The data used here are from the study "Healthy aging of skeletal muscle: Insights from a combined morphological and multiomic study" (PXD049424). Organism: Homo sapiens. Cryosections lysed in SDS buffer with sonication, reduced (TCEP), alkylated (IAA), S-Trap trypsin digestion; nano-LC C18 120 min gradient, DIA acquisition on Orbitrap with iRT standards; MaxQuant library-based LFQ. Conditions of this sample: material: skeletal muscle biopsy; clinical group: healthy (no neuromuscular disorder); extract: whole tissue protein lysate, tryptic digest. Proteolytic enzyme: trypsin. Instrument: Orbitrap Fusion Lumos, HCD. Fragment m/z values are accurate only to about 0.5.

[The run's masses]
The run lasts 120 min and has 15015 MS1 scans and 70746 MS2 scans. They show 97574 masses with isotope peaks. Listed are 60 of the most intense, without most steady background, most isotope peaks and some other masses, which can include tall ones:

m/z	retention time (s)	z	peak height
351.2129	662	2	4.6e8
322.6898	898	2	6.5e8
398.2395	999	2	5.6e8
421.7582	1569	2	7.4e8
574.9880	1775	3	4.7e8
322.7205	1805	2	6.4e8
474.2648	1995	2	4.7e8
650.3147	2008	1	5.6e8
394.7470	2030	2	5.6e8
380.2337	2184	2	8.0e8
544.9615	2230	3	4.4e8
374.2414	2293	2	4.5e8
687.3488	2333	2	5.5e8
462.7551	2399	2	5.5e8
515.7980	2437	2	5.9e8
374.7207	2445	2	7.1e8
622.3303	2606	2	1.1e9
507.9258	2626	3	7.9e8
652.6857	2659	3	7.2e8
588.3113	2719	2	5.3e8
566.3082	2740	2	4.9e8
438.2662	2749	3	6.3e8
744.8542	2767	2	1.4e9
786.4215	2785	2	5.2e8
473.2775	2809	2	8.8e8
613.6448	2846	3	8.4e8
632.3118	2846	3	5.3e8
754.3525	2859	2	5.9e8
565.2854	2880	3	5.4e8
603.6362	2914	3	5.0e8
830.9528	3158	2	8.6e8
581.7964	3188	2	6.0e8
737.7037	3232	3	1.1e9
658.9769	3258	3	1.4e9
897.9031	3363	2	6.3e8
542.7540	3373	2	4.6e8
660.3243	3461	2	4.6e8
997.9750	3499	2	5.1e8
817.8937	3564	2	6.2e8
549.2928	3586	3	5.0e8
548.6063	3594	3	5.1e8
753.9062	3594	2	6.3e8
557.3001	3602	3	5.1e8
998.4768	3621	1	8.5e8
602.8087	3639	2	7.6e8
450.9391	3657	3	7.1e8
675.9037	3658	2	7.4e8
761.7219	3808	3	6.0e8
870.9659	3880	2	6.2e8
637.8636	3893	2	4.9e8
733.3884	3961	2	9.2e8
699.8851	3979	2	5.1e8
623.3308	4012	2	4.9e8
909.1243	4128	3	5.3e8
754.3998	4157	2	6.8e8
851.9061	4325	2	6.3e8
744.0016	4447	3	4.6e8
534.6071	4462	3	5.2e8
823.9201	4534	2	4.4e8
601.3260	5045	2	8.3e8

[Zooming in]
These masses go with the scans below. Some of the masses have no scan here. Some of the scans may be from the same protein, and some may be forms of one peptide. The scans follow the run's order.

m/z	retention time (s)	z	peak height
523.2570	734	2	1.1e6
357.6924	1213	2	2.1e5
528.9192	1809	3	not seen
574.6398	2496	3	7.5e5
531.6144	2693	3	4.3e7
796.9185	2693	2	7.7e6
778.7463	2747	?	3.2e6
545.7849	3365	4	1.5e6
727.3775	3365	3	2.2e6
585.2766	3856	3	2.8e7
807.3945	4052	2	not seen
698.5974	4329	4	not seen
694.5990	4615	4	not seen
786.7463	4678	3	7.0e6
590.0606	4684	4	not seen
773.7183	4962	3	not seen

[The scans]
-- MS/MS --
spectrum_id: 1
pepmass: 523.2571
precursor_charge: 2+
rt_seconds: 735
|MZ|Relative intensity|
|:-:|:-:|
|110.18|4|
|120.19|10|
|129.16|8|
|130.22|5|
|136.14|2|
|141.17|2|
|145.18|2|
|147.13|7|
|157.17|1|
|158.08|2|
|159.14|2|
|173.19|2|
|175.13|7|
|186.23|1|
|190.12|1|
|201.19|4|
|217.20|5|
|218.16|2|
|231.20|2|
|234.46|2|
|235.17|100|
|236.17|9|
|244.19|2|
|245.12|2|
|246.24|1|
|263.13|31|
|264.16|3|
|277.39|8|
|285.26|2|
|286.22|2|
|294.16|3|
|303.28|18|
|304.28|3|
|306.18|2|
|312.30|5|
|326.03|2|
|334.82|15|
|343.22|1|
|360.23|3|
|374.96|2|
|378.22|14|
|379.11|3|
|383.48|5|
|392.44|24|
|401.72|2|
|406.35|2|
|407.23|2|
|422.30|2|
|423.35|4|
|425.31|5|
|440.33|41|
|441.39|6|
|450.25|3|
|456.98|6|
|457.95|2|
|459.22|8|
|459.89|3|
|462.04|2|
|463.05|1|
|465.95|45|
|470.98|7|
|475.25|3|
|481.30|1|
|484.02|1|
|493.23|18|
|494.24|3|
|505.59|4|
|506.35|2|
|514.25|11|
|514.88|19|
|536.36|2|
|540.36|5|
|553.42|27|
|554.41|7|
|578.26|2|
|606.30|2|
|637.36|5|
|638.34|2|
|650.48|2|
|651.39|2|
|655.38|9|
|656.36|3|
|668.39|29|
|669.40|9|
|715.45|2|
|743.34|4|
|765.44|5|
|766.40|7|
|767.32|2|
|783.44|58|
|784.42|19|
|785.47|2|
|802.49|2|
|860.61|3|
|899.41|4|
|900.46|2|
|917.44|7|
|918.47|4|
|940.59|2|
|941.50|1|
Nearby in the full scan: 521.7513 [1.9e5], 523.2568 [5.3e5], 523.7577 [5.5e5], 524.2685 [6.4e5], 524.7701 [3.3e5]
First choice: DFDDIHRK [0.99]
Matched peaks: 110.18 immonium H; 120.19 immonium F; 129.16 y1-H2O; 147.13 y1; 235.17 a2; 263.13 b2; 303.28 y2; 334.82 y5(2+); 360.23 b3-H2O; 378.22 b3; 379.11 b3 13C; 392.44 y6(2+); 422.30 y3-H2O; 423.35 y3-NH3; 440.33 y3; 441.39 y3 13C; 465.95 y7(2+); 475.25 b4-H2O; 493.23 b4; 494.24 b4 13C; 514.25 p-H2O(2+); 553.42 y4; 554.41 y4 13C; 606.30 b5; 650.48 y5-H2O; 668.39 y5; 669.40 y5 13C; 743.34 b6; 765.44 y6-H2O; 766.40 y6-NH3; 767.32 y6-NH3 13C; 783.44 y6; 784.42 y6 13C; 899.41 b7; 900.46 b7 13C

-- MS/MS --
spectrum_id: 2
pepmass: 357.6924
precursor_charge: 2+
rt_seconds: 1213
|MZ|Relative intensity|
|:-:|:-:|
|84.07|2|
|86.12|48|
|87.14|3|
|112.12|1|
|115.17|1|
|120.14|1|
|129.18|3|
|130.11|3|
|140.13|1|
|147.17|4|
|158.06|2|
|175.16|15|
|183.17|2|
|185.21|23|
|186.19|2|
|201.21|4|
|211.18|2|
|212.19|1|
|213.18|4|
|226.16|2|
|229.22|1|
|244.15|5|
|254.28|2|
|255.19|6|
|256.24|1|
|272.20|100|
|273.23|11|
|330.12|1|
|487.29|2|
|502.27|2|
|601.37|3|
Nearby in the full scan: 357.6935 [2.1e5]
First choice: LAGDNPK [0.75] or something else [0.25]
Matched peaks: 129.18 y1-H2O; 147.17 y1; 185.21 b2; 244.15 y2; 601.37 y6

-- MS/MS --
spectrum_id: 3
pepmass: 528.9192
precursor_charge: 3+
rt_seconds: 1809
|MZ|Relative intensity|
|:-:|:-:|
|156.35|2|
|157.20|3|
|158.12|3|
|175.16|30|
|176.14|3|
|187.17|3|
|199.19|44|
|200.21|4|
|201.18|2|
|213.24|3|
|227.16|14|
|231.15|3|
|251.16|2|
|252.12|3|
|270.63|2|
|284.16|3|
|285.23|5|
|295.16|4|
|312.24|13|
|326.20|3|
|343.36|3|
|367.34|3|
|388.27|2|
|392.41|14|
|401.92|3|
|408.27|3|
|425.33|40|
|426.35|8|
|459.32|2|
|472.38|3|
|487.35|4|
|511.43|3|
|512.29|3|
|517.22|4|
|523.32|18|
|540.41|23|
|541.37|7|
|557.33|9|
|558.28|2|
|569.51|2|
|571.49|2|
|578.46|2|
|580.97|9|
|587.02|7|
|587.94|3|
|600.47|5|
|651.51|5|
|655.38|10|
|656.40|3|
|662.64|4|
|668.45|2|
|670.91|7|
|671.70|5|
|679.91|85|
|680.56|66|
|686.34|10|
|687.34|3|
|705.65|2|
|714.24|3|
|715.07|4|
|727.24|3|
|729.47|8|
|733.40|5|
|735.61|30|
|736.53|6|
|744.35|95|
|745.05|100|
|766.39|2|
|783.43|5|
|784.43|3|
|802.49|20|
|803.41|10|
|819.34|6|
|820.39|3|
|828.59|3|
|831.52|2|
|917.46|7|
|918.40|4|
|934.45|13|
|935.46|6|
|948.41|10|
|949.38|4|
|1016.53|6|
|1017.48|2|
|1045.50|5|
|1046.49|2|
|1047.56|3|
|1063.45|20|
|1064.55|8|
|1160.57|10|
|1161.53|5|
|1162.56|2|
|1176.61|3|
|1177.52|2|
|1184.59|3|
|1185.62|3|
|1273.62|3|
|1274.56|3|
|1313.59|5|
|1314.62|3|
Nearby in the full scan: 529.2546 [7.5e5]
First choice: PEGERVDFDDIHR [0.99]
Matched peaks: 158.12 y1-NH3; 175.16 y1; 199.19 a2; 227.16 b2; 284.16 b3; 312.24 y2; 392.41 b7(2+); 401.92 y6(2+); 408.27 y3-NH3; 425.33 y3; 426.35 y3 13C; 459.32 y7(2+); 540.41 y4; 580.97 b10(2+); 587.02 y9(2+); 655.38 y5; 656.40 y5 13C; 668.45 b6; 679.91 y11(2+); 735.61 y12-H2O(2+); 744.35 y12(2+); 783.43 b7; 802.49 y6; 803.41 y6 13C; 917.46 y7; 918.40 y7 13C; 1016.53 y8; 1017.48 y8 13C; 1045.50 b9; 1046.49 b9 13C; 1160.57 b10; 1161.53 b10 13C; 1273.62 b11; 1274.56 b11 13C

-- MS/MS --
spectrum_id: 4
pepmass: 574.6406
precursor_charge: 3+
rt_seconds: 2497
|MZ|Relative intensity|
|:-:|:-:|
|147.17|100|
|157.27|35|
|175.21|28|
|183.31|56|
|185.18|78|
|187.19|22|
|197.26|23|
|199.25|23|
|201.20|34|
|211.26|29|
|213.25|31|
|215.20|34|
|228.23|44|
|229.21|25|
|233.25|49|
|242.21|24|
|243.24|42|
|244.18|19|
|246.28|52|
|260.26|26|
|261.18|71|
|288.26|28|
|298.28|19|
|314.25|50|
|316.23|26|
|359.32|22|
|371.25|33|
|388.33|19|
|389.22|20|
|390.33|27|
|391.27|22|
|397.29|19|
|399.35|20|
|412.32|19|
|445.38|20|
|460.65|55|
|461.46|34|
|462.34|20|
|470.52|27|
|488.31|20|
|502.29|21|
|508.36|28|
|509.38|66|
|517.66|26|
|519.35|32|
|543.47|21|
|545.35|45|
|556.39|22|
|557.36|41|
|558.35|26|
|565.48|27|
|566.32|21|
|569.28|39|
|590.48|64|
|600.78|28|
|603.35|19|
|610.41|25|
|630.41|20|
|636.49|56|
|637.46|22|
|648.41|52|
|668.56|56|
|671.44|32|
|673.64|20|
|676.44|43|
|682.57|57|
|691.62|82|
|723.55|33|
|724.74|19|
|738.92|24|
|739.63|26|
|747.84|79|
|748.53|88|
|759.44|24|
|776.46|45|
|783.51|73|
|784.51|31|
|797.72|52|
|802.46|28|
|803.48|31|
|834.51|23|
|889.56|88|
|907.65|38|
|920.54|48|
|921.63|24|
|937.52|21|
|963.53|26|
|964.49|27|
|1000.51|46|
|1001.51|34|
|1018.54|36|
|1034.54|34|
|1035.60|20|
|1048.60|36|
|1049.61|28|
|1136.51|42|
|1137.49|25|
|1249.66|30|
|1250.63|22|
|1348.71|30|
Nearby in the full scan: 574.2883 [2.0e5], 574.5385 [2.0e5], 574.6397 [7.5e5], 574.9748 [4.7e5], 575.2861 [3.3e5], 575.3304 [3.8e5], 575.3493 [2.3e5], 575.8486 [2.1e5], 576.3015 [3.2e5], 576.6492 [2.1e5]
First choice: KVLSN(deam)MGAHFGGYLVK [0.90]
Matched peaks: 147.17 y1; 211.26 b2-NH3; 228.23 b2; 246.28 y2; 359.32 y3; 470.52 b9(2+); 543.47 b5; 590.48 y11(2+); 600.78 b12(2+); 636.49 y6; 637.46 y6 13C; 682.57 b13(2+); 691.62 y13(2+); 738.92 b14(2+) or y14-H2O(2+); 747.84 y14(2+); 783.51 y7; 784.51 y7 13C; 797.72 y15(2+); 802.46 b8; 920.54 y8; 921.63 y8 13C; 1048.60 y10; 1049.61 y10 13C

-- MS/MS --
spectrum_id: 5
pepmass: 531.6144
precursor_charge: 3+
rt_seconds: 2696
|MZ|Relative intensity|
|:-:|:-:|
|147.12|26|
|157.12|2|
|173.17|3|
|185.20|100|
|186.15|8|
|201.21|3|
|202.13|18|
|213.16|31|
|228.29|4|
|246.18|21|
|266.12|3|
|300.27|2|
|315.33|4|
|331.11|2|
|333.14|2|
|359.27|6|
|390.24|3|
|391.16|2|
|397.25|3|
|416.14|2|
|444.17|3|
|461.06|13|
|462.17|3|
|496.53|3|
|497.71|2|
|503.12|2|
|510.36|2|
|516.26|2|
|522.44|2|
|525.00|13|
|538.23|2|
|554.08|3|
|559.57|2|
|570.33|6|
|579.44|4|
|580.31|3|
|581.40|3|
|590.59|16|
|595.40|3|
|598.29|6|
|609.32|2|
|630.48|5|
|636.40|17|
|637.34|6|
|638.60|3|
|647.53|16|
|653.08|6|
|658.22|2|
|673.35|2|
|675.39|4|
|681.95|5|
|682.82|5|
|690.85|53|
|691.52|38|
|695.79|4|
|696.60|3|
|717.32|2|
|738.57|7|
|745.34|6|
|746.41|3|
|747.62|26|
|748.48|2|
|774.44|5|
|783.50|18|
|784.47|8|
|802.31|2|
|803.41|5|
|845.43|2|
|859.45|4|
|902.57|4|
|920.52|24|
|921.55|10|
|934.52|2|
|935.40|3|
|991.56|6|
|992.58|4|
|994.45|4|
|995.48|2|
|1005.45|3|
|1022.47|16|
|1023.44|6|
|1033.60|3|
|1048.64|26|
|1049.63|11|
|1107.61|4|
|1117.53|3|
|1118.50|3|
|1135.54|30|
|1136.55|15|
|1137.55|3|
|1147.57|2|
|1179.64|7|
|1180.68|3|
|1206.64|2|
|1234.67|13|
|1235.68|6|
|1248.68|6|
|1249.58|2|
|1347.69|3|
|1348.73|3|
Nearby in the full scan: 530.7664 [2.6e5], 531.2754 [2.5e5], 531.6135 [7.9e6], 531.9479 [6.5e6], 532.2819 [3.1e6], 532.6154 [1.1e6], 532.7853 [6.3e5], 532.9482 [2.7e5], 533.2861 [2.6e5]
Relative to scan 4, this peptide measures about 129.08 Da lighter. The peaks in common include scan 4's y2, y3, y6, y7, y8, y10, y11(2+) and y14(2+). Shifted by that mass: that scan's b8 to 673.35 (b7 here).
First choice: VLSNMGAHFGGYLVK [0.99]
Matched peaks: 147.12 y1; 185.20 a2; 213.16 b2; 246.18 y2; 300.27 b3; 359.27 y3; 461.06 y8(2+) or y13(3+); 522.44 y4; 525.00 y10(2+); 579.44 y5; 590.59 y11(2+); 636.40 y6; 637.34 y6 13C; 647.53 y12(2+); 673.35 b7; 690.85 y13(2+); 747.62 y14(2+); 783.50 y7; 784.47 y7 13C; 920.52 y8; 921.55 y8 13C; 991.56 y9; 992.58 y9 13C; 1048.64 y10; 1049.63 y10 13C; 1179.64 y11; 1180.68 y11 13C; 1234.67 b12; 1235.68 b12 13C; 1347.69 b13; 1348.73 b13 13C

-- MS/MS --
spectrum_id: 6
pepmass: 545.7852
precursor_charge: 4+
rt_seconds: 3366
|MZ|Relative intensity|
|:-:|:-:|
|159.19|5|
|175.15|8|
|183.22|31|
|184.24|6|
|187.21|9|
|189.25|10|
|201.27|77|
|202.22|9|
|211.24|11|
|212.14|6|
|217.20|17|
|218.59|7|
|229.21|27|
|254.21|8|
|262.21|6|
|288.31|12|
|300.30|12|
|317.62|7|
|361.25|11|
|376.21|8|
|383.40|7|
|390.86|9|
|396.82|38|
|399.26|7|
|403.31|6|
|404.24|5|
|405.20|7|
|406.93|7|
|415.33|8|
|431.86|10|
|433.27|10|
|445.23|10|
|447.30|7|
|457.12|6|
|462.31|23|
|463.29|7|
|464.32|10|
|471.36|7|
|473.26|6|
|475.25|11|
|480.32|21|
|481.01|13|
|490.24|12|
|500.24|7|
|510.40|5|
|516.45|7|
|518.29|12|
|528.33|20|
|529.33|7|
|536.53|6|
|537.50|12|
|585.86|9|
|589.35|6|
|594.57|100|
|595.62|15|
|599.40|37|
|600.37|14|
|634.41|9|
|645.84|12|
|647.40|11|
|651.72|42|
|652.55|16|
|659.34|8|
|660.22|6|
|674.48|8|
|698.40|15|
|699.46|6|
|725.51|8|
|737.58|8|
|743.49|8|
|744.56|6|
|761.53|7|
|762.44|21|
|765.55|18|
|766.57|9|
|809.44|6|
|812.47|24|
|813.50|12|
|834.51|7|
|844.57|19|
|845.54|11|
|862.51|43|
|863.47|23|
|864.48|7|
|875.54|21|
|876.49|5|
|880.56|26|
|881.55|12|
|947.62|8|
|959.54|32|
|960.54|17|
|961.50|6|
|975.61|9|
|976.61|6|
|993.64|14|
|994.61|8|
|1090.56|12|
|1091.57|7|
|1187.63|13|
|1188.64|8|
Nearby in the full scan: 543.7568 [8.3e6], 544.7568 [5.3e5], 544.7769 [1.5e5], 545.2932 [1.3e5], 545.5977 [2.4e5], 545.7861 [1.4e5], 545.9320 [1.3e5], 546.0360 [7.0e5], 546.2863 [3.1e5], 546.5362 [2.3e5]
First choice: EVPRPLSTLPMFNVHTGER [0.99]
Matched peaks: 175.15 y1; 201.27 a2; 211.24 b2-H2O; 229.21 b2; 300.30 y5(2+); 361.25 y3; 396.82 y10(3+); 406.93 y7(2+); 445.23 y4-NH3; 462.31 y4; 463.29 y4 13C; 464.32 b4-H2O; 480.32 y8(2+); 594.57 y10(2+); 599.40 y5; 600.37 y5 13C; 651.72 y17(3+); 674.48 b6-H2O; 698.40 y6; 699.46 y6 13C; 761.53 b7-H2O; 762.44 b7-NH3; 812.47 y7; 813.50 y7 13C; 862.51 b8-H2O; 863.47 b8-H2O 13C; 880.56 b8; 881.55 b8 13C; 959.54 y8; 960.54 y8 13C; 975.61 b9-H2O; 993.64 b9; 994.61 b9 13C; 1090.56 y9; 1091.57 y9 13C; 1187.63 y10; 1188.64 y10 13C

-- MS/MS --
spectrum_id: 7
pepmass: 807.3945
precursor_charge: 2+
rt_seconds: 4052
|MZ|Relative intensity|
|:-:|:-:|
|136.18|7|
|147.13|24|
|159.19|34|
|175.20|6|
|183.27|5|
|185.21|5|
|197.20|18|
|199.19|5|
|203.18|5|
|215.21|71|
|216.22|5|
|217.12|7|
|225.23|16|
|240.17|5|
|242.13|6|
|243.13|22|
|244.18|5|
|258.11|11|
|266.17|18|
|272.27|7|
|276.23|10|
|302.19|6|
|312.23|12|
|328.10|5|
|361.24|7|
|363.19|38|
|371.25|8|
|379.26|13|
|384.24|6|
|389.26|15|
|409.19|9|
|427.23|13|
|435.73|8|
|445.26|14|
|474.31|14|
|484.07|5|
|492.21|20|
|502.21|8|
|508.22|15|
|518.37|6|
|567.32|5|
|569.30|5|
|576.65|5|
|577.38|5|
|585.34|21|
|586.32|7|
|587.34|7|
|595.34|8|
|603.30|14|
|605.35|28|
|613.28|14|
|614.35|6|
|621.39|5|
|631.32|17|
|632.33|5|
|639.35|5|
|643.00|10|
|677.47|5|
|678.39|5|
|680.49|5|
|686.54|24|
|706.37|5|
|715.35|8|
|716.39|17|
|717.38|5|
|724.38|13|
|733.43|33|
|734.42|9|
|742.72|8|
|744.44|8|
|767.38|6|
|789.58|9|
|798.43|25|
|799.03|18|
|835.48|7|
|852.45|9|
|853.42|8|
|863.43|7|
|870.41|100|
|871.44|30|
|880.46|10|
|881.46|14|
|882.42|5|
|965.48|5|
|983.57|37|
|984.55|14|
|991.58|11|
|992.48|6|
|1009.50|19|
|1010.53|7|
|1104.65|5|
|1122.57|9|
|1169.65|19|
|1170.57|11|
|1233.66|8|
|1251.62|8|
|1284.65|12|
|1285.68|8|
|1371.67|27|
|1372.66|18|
First choice: ELSDWIHQLESEK [0.99]
Matched peaks: 147.13 y1; 159.19 immonium W; 215.21 a2; 225.23 b2-H2O; 243.13 b2; 258.11 y2-H2O; 276.23 y2; 302.19 a3; 312.23 b3-H2O; 363.19 y3; 427.23 b4-H2O; 435.73 y7(2+); 445.26 b4; 474.31 y4-H2O; 492.21 y4; 585.34 y9(2+); 603.30 a5; 605.35 y5; 613.28 b5-H2O; 614.35 b5-H2O 13C; 631.32 b5; 632.33 b5 13C; 643.00 y10(2+); 686.54 y11(2+); 715.35 y6-H2O; 716.39 y6-NH3 or a6; 733.43 y6; 734.42 y6 13C; 744.44 b6; 798.43 p-H2O(2+); 852.45 y7-H2O; 863.43 b7-H2O; 870.41 y7; 871.44 y7 13C; 881.46 b7; 882.42 b7 13C; 965.48 y8-H2O; 983.57 y8; 984.55 y8 13C; 991.58 b8-H2O; 1009.50 b8; 1010.53 b8 13C; 1104.65 b9-H2O; 1122.57 b9; 1169.65 y9; 1170.57 y9 13C; 1233.66 b10-H2O; 1251.62 b10; 1284.65 y10; 1285.68 y10 13C; 1371.67 y11; 1372.66 y11 13C

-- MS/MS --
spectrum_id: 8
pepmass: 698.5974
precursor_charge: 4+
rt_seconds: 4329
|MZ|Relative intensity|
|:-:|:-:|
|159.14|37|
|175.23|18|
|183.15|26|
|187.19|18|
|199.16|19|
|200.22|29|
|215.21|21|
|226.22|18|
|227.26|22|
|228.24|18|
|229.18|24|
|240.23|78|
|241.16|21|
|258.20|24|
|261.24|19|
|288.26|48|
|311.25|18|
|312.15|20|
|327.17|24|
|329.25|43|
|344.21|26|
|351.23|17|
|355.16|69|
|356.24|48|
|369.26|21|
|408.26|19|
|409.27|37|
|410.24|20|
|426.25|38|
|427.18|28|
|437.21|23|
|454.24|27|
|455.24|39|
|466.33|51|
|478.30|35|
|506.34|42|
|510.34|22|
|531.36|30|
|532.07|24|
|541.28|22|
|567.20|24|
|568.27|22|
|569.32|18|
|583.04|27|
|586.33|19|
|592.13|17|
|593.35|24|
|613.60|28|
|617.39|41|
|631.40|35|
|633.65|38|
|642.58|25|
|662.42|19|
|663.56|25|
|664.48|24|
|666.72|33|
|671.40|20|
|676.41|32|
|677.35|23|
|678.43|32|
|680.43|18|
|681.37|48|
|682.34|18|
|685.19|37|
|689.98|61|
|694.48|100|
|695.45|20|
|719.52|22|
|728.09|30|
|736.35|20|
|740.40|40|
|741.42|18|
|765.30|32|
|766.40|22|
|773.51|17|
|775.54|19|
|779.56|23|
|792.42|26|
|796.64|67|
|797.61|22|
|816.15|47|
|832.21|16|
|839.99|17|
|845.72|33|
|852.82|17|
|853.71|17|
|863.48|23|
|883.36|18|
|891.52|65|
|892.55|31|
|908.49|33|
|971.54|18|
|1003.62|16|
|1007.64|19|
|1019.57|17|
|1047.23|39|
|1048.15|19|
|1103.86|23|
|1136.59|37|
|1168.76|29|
First choice: EKAQELSDWIHQLESEKFDLM(ox)AK [0.99]
Matched peaks: 159.14 immonium W; 229.18 b4(2+); 258.20 b2; 311.25 b3-H2O; 312.15 b3-NH3; 329.25 b3; 478.30 y4; 586.33 b5; 593.35 y5; 631.40 y15(3+); 694.48 p-H2O(4+); 728.09 y12(2+); 740.40 y6; 741.42 y6 13C; 796.64 y13(2+); 845.72 y21(3+) or b14-H2O(2+); 883.36 b8-H2O; 1003.62 y16(2+); 1047.23 y17(2+); 1103.86 y18(2+)

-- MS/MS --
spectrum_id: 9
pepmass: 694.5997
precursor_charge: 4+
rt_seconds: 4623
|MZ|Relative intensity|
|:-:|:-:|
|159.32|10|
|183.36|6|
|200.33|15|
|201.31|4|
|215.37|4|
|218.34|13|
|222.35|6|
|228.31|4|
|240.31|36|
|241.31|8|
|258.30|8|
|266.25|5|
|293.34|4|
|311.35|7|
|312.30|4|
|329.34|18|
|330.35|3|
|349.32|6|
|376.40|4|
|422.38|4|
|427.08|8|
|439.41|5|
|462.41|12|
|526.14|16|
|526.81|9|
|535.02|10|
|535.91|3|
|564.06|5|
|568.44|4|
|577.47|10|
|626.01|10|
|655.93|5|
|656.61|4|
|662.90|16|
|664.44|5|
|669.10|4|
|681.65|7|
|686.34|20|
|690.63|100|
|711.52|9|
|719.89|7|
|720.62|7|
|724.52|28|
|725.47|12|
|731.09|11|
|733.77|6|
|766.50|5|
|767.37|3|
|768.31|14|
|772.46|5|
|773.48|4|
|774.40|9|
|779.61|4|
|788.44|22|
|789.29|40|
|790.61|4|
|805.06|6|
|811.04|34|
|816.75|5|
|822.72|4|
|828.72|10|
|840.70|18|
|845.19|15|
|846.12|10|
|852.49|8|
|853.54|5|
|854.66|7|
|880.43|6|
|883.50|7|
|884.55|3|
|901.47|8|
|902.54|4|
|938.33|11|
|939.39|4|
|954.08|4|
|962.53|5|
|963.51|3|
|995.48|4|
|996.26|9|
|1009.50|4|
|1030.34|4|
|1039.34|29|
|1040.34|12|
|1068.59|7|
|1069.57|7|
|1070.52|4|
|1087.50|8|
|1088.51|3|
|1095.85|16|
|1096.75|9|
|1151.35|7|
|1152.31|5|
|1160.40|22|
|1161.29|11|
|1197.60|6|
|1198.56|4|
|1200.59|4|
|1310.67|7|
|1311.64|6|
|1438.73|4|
Against scan 8, this peptide measures about 15.99 Da lighter. The peaks in common include scan 8's b2 and b3. Shifted by that mass, divided by the ion's charge: scan 8's y4 to 462.41, y5 to 577.47, y6 to 724.52, y13(2+) to 788.44, y15(3+) to 626.01.
First choice: EKAQELSDWIHQLESEKFDLMAK [0.99]
Matched peaks: 159.32 immonium W; 200.33 y2-H2O; 218.34 y2; 240.31 b2-H2O; 258.30 b2; 311.35 b3-H2O; 329.34 b3; 349.32 y3; 427.08 y7(2+); 439.41 b4-H2O; 462.41 y4; 526.14 y13(3+) or y9-H2O(2+); 535.02 y9(2+); 568.44 b5-H2O; 577.47 y5; 626.01 y15(3+); 655.93 y11(2+); 724.52 y6; 725.47 y6 13C; 731.09 y18(3+); 788.44 y13(2+); 845.19 y14(2+); 852.49 y7; 853.54 y7 13C; 854.66 b14(2+); 883.50 b8-H2O; 901.47 b8; 902.54 b8 13C; 938.33 y15(2+); 1039.34 y17(2+); 1068.59 y9; 1095.85 y18(2+); 1160.40 y19(2+)

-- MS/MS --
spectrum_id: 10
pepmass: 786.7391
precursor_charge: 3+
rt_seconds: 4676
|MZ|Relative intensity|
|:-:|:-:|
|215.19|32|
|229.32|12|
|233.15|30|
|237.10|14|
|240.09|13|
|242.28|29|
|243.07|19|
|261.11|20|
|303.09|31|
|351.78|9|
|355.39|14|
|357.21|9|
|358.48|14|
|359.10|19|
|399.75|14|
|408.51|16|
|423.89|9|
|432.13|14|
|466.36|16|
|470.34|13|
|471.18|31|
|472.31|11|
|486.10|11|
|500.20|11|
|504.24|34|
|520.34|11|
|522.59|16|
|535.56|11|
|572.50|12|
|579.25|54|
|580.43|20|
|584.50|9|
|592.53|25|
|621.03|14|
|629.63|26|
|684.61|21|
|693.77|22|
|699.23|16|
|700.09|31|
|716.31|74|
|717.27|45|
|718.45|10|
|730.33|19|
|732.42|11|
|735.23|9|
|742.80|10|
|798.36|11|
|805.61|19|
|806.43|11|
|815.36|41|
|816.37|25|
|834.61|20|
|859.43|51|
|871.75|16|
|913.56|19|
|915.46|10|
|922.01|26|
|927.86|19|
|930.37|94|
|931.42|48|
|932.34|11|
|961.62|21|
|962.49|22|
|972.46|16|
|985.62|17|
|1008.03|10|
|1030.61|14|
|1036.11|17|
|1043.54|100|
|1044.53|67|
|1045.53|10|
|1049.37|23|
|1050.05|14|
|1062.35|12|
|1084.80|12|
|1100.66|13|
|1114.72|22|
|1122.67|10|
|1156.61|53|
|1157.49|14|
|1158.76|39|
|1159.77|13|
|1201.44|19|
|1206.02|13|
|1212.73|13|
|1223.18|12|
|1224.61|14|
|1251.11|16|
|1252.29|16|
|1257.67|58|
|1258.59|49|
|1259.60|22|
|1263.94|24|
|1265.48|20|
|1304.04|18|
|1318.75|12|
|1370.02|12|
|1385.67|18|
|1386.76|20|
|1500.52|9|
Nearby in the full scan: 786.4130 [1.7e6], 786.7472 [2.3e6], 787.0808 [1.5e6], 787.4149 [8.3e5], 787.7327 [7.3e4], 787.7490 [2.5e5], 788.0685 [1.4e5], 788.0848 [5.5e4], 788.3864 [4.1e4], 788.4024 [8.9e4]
First choice: MEKDLLELQTLIDVHFEQ(deam)R [0.70] or something else [0.30]
Matched peaks: 233.15 a2; 261.11 b2; 466.36 y7(2+); 504.24 b4; 579.25 y9(2+); 693.77 y11(2+); 700.09 y17(3+); 730.33 b6; 798.36 y6-H2O; 815.36 y13(2+); 816.37 y6; 859.43 b7; 871.75 y14(2+); 931.42 y7; 932.34 y7 13C; 972.46 b8; 985.62 y16(2+); 1044.53 y8; 1045.53 y8 13C; 1050.05 y17(2+); 1100.66 b9; 1386.76 y11

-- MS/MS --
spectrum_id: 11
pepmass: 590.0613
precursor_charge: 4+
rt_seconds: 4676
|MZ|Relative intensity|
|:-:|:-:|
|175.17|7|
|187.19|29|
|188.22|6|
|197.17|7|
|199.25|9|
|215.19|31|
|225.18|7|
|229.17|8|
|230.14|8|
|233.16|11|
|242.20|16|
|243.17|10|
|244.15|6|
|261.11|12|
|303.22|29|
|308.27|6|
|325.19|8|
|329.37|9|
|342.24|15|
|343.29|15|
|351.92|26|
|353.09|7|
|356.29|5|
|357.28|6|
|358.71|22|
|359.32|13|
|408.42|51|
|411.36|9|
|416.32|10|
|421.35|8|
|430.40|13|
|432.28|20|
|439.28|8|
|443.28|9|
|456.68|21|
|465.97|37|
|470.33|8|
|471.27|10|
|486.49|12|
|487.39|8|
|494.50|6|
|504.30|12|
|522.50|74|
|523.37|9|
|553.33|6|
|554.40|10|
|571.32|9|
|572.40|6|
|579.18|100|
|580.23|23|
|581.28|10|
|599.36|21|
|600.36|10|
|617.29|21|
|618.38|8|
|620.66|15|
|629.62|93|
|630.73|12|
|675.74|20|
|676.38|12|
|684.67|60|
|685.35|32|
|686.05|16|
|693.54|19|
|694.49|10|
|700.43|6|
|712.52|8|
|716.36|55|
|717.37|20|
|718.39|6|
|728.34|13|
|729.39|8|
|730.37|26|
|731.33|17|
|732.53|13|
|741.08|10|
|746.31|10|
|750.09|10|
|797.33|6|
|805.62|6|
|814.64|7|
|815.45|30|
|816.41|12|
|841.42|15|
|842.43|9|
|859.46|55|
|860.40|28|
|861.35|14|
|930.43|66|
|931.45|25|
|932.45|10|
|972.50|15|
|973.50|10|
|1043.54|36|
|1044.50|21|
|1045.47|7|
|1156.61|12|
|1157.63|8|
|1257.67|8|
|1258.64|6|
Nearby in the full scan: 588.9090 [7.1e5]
First choice: MEKDLLELQTLIDVHFEQR [0.99]
Matched peaks: 175.17 y1; 233.16 a2; 261.11 b2; 303.22 y2; 358.71 y5(2+); 408.42 y6(2+); 430.40 b7(2+); 432.28 y3; 465.97 y7(2+); 504.30 b4; 522.50 y8(2+); 579.18 y4 or y9(2+); 617.29 b5; 618.38 b5 13C; 629.62 y10(2+); 693.54 y11(2+); 716.36 y5; 717.37 y5 13C; 730.37 b6; 750.09 y12(2+); 797.33 y6-H2O; 805.62 y13-H2O(2+); 814.64 y13(2+); 815.45 y6; 816.41 y6 13C; 841.42 b7-H2O; 859.46 b7; 860.40 b7 13C; 930.43 y7; 931.45 y7 13C; 972.50 b8; 973.50 b8 13C; 1043.54 y8; 1044.50 y8 13C; 1156.61 y9; 1157.63 y9 13C; 1257.67 y10; 1258.64 y10 13C

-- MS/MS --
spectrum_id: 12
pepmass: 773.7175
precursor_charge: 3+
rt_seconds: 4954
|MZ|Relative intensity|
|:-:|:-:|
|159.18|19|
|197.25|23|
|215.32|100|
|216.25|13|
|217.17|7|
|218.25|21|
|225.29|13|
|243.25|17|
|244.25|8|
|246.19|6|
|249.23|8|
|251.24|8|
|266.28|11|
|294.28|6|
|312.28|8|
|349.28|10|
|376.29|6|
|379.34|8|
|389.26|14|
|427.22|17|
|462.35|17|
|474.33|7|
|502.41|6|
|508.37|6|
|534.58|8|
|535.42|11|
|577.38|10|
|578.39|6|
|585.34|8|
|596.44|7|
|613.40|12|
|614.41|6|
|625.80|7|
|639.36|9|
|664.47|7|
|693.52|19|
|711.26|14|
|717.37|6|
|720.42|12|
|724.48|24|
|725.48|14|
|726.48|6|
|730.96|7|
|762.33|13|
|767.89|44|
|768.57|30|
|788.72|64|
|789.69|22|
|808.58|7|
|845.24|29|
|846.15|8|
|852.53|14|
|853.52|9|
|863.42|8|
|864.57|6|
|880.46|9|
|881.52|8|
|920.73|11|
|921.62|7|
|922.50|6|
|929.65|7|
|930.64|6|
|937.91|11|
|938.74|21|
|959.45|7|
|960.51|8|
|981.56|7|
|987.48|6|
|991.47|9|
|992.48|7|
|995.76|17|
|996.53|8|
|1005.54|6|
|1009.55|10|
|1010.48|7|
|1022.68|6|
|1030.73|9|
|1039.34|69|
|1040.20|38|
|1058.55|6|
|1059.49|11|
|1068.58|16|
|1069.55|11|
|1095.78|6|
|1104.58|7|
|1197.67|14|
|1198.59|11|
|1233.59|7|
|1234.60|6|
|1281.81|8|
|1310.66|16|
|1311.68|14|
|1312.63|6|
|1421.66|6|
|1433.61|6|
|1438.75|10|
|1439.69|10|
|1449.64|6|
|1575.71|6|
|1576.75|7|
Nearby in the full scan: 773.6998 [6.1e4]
Relative to scan 9, this peptide measures about 456.24 Da lighter. Recurring here: scan 9's y6, y7, y9, y13(2+), y14(2+), y15(2+), y17(2+) and y18(2+).
First choice: ELSDWIHQLESEKFDLMAK [0.99]
Matched peaks: 159.18 immonium W; 215.32 a2; 218.25 y2; 225.29 b2-H2O; 243.25 b2; 312.28 b3-H2O; 349.28 y3; 427.22 b4-H2O; 462.35 y4; 577.38 y5; 613.40 b5-H2O; 614.41 b5-H2O 13C; 724.48 y6; 725.48 y6 13C; 767.89 p-H2O(3+); 788.72 y13(2+); 845.24 y14(2+); 852.53 y7; 881.52 b7; 920.73 b15-H2O(2+); 937.91 y15(2+); 981.56 y8; 991.47 b8-H2O; 995.76 y16(2+); 1009.55 b8; 1010.48 b8 13C; 1039.34 y17(2+); 1068.58 y9; 1069.55 y9 13C; 1095.78 y18(2+); 1104.58 b9-H2O; 1197.67 y10; 1198.59 y10 13C; 1310.66 y11; 1311.68 y11 13C; 1438.75 y12; 1575.71 y13

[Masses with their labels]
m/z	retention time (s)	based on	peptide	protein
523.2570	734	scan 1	DFDDIHRK	TNNT1 (or a close relative)
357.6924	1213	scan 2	LAGDNPK (uncertain)	-
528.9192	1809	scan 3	PEGERVDFDDIHR	TNNT1
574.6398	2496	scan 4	KVLSN(deam)MGAHFGGYLVK	TNNT1
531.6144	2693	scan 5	VLSNMGAHFGGYLVK	TNNT1
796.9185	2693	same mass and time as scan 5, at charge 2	VLSNMGAHFGGYLVK	TNNT1
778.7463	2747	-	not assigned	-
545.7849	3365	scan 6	EVPRPLSTLPMFNVHTGER	SGCA
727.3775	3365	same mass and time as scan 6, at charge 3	EVPRPLSTLPMFNVHTGER	SGCA
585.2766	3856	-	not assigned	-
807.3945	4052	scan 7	ELSDWIHQLESEK	TNNT1
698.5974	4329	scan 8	EKAQELSDWIHQLESEKFDLM(ox)AK	TNNT1
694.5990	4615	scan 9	EKAQELSDWIHQLESEKFDLMAK	TNNT1
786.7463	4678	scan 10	MEKDLLELQTLIDVHFEQ(deam)R (uncertain)	TNNT1, if the peptide is right
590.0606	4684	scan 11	MEKDLLELQTLIDVHFEQR	TNNT1
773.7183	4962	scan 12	ELSDWIHQLESEKFDLMAK	TNNT1

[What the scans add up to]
- Scans 1, 3, 4, 5, 7, 8, 9, 11 and 12: 8 peptides of Troponin T, slow skeletal muscle (TNNT1, P13805). These scans cover residues 56-69, 71-89, 152-167 and 221-243 of its 278 residues. 1 of the peptides could also come from a close relative. Scan 10 may belong here too.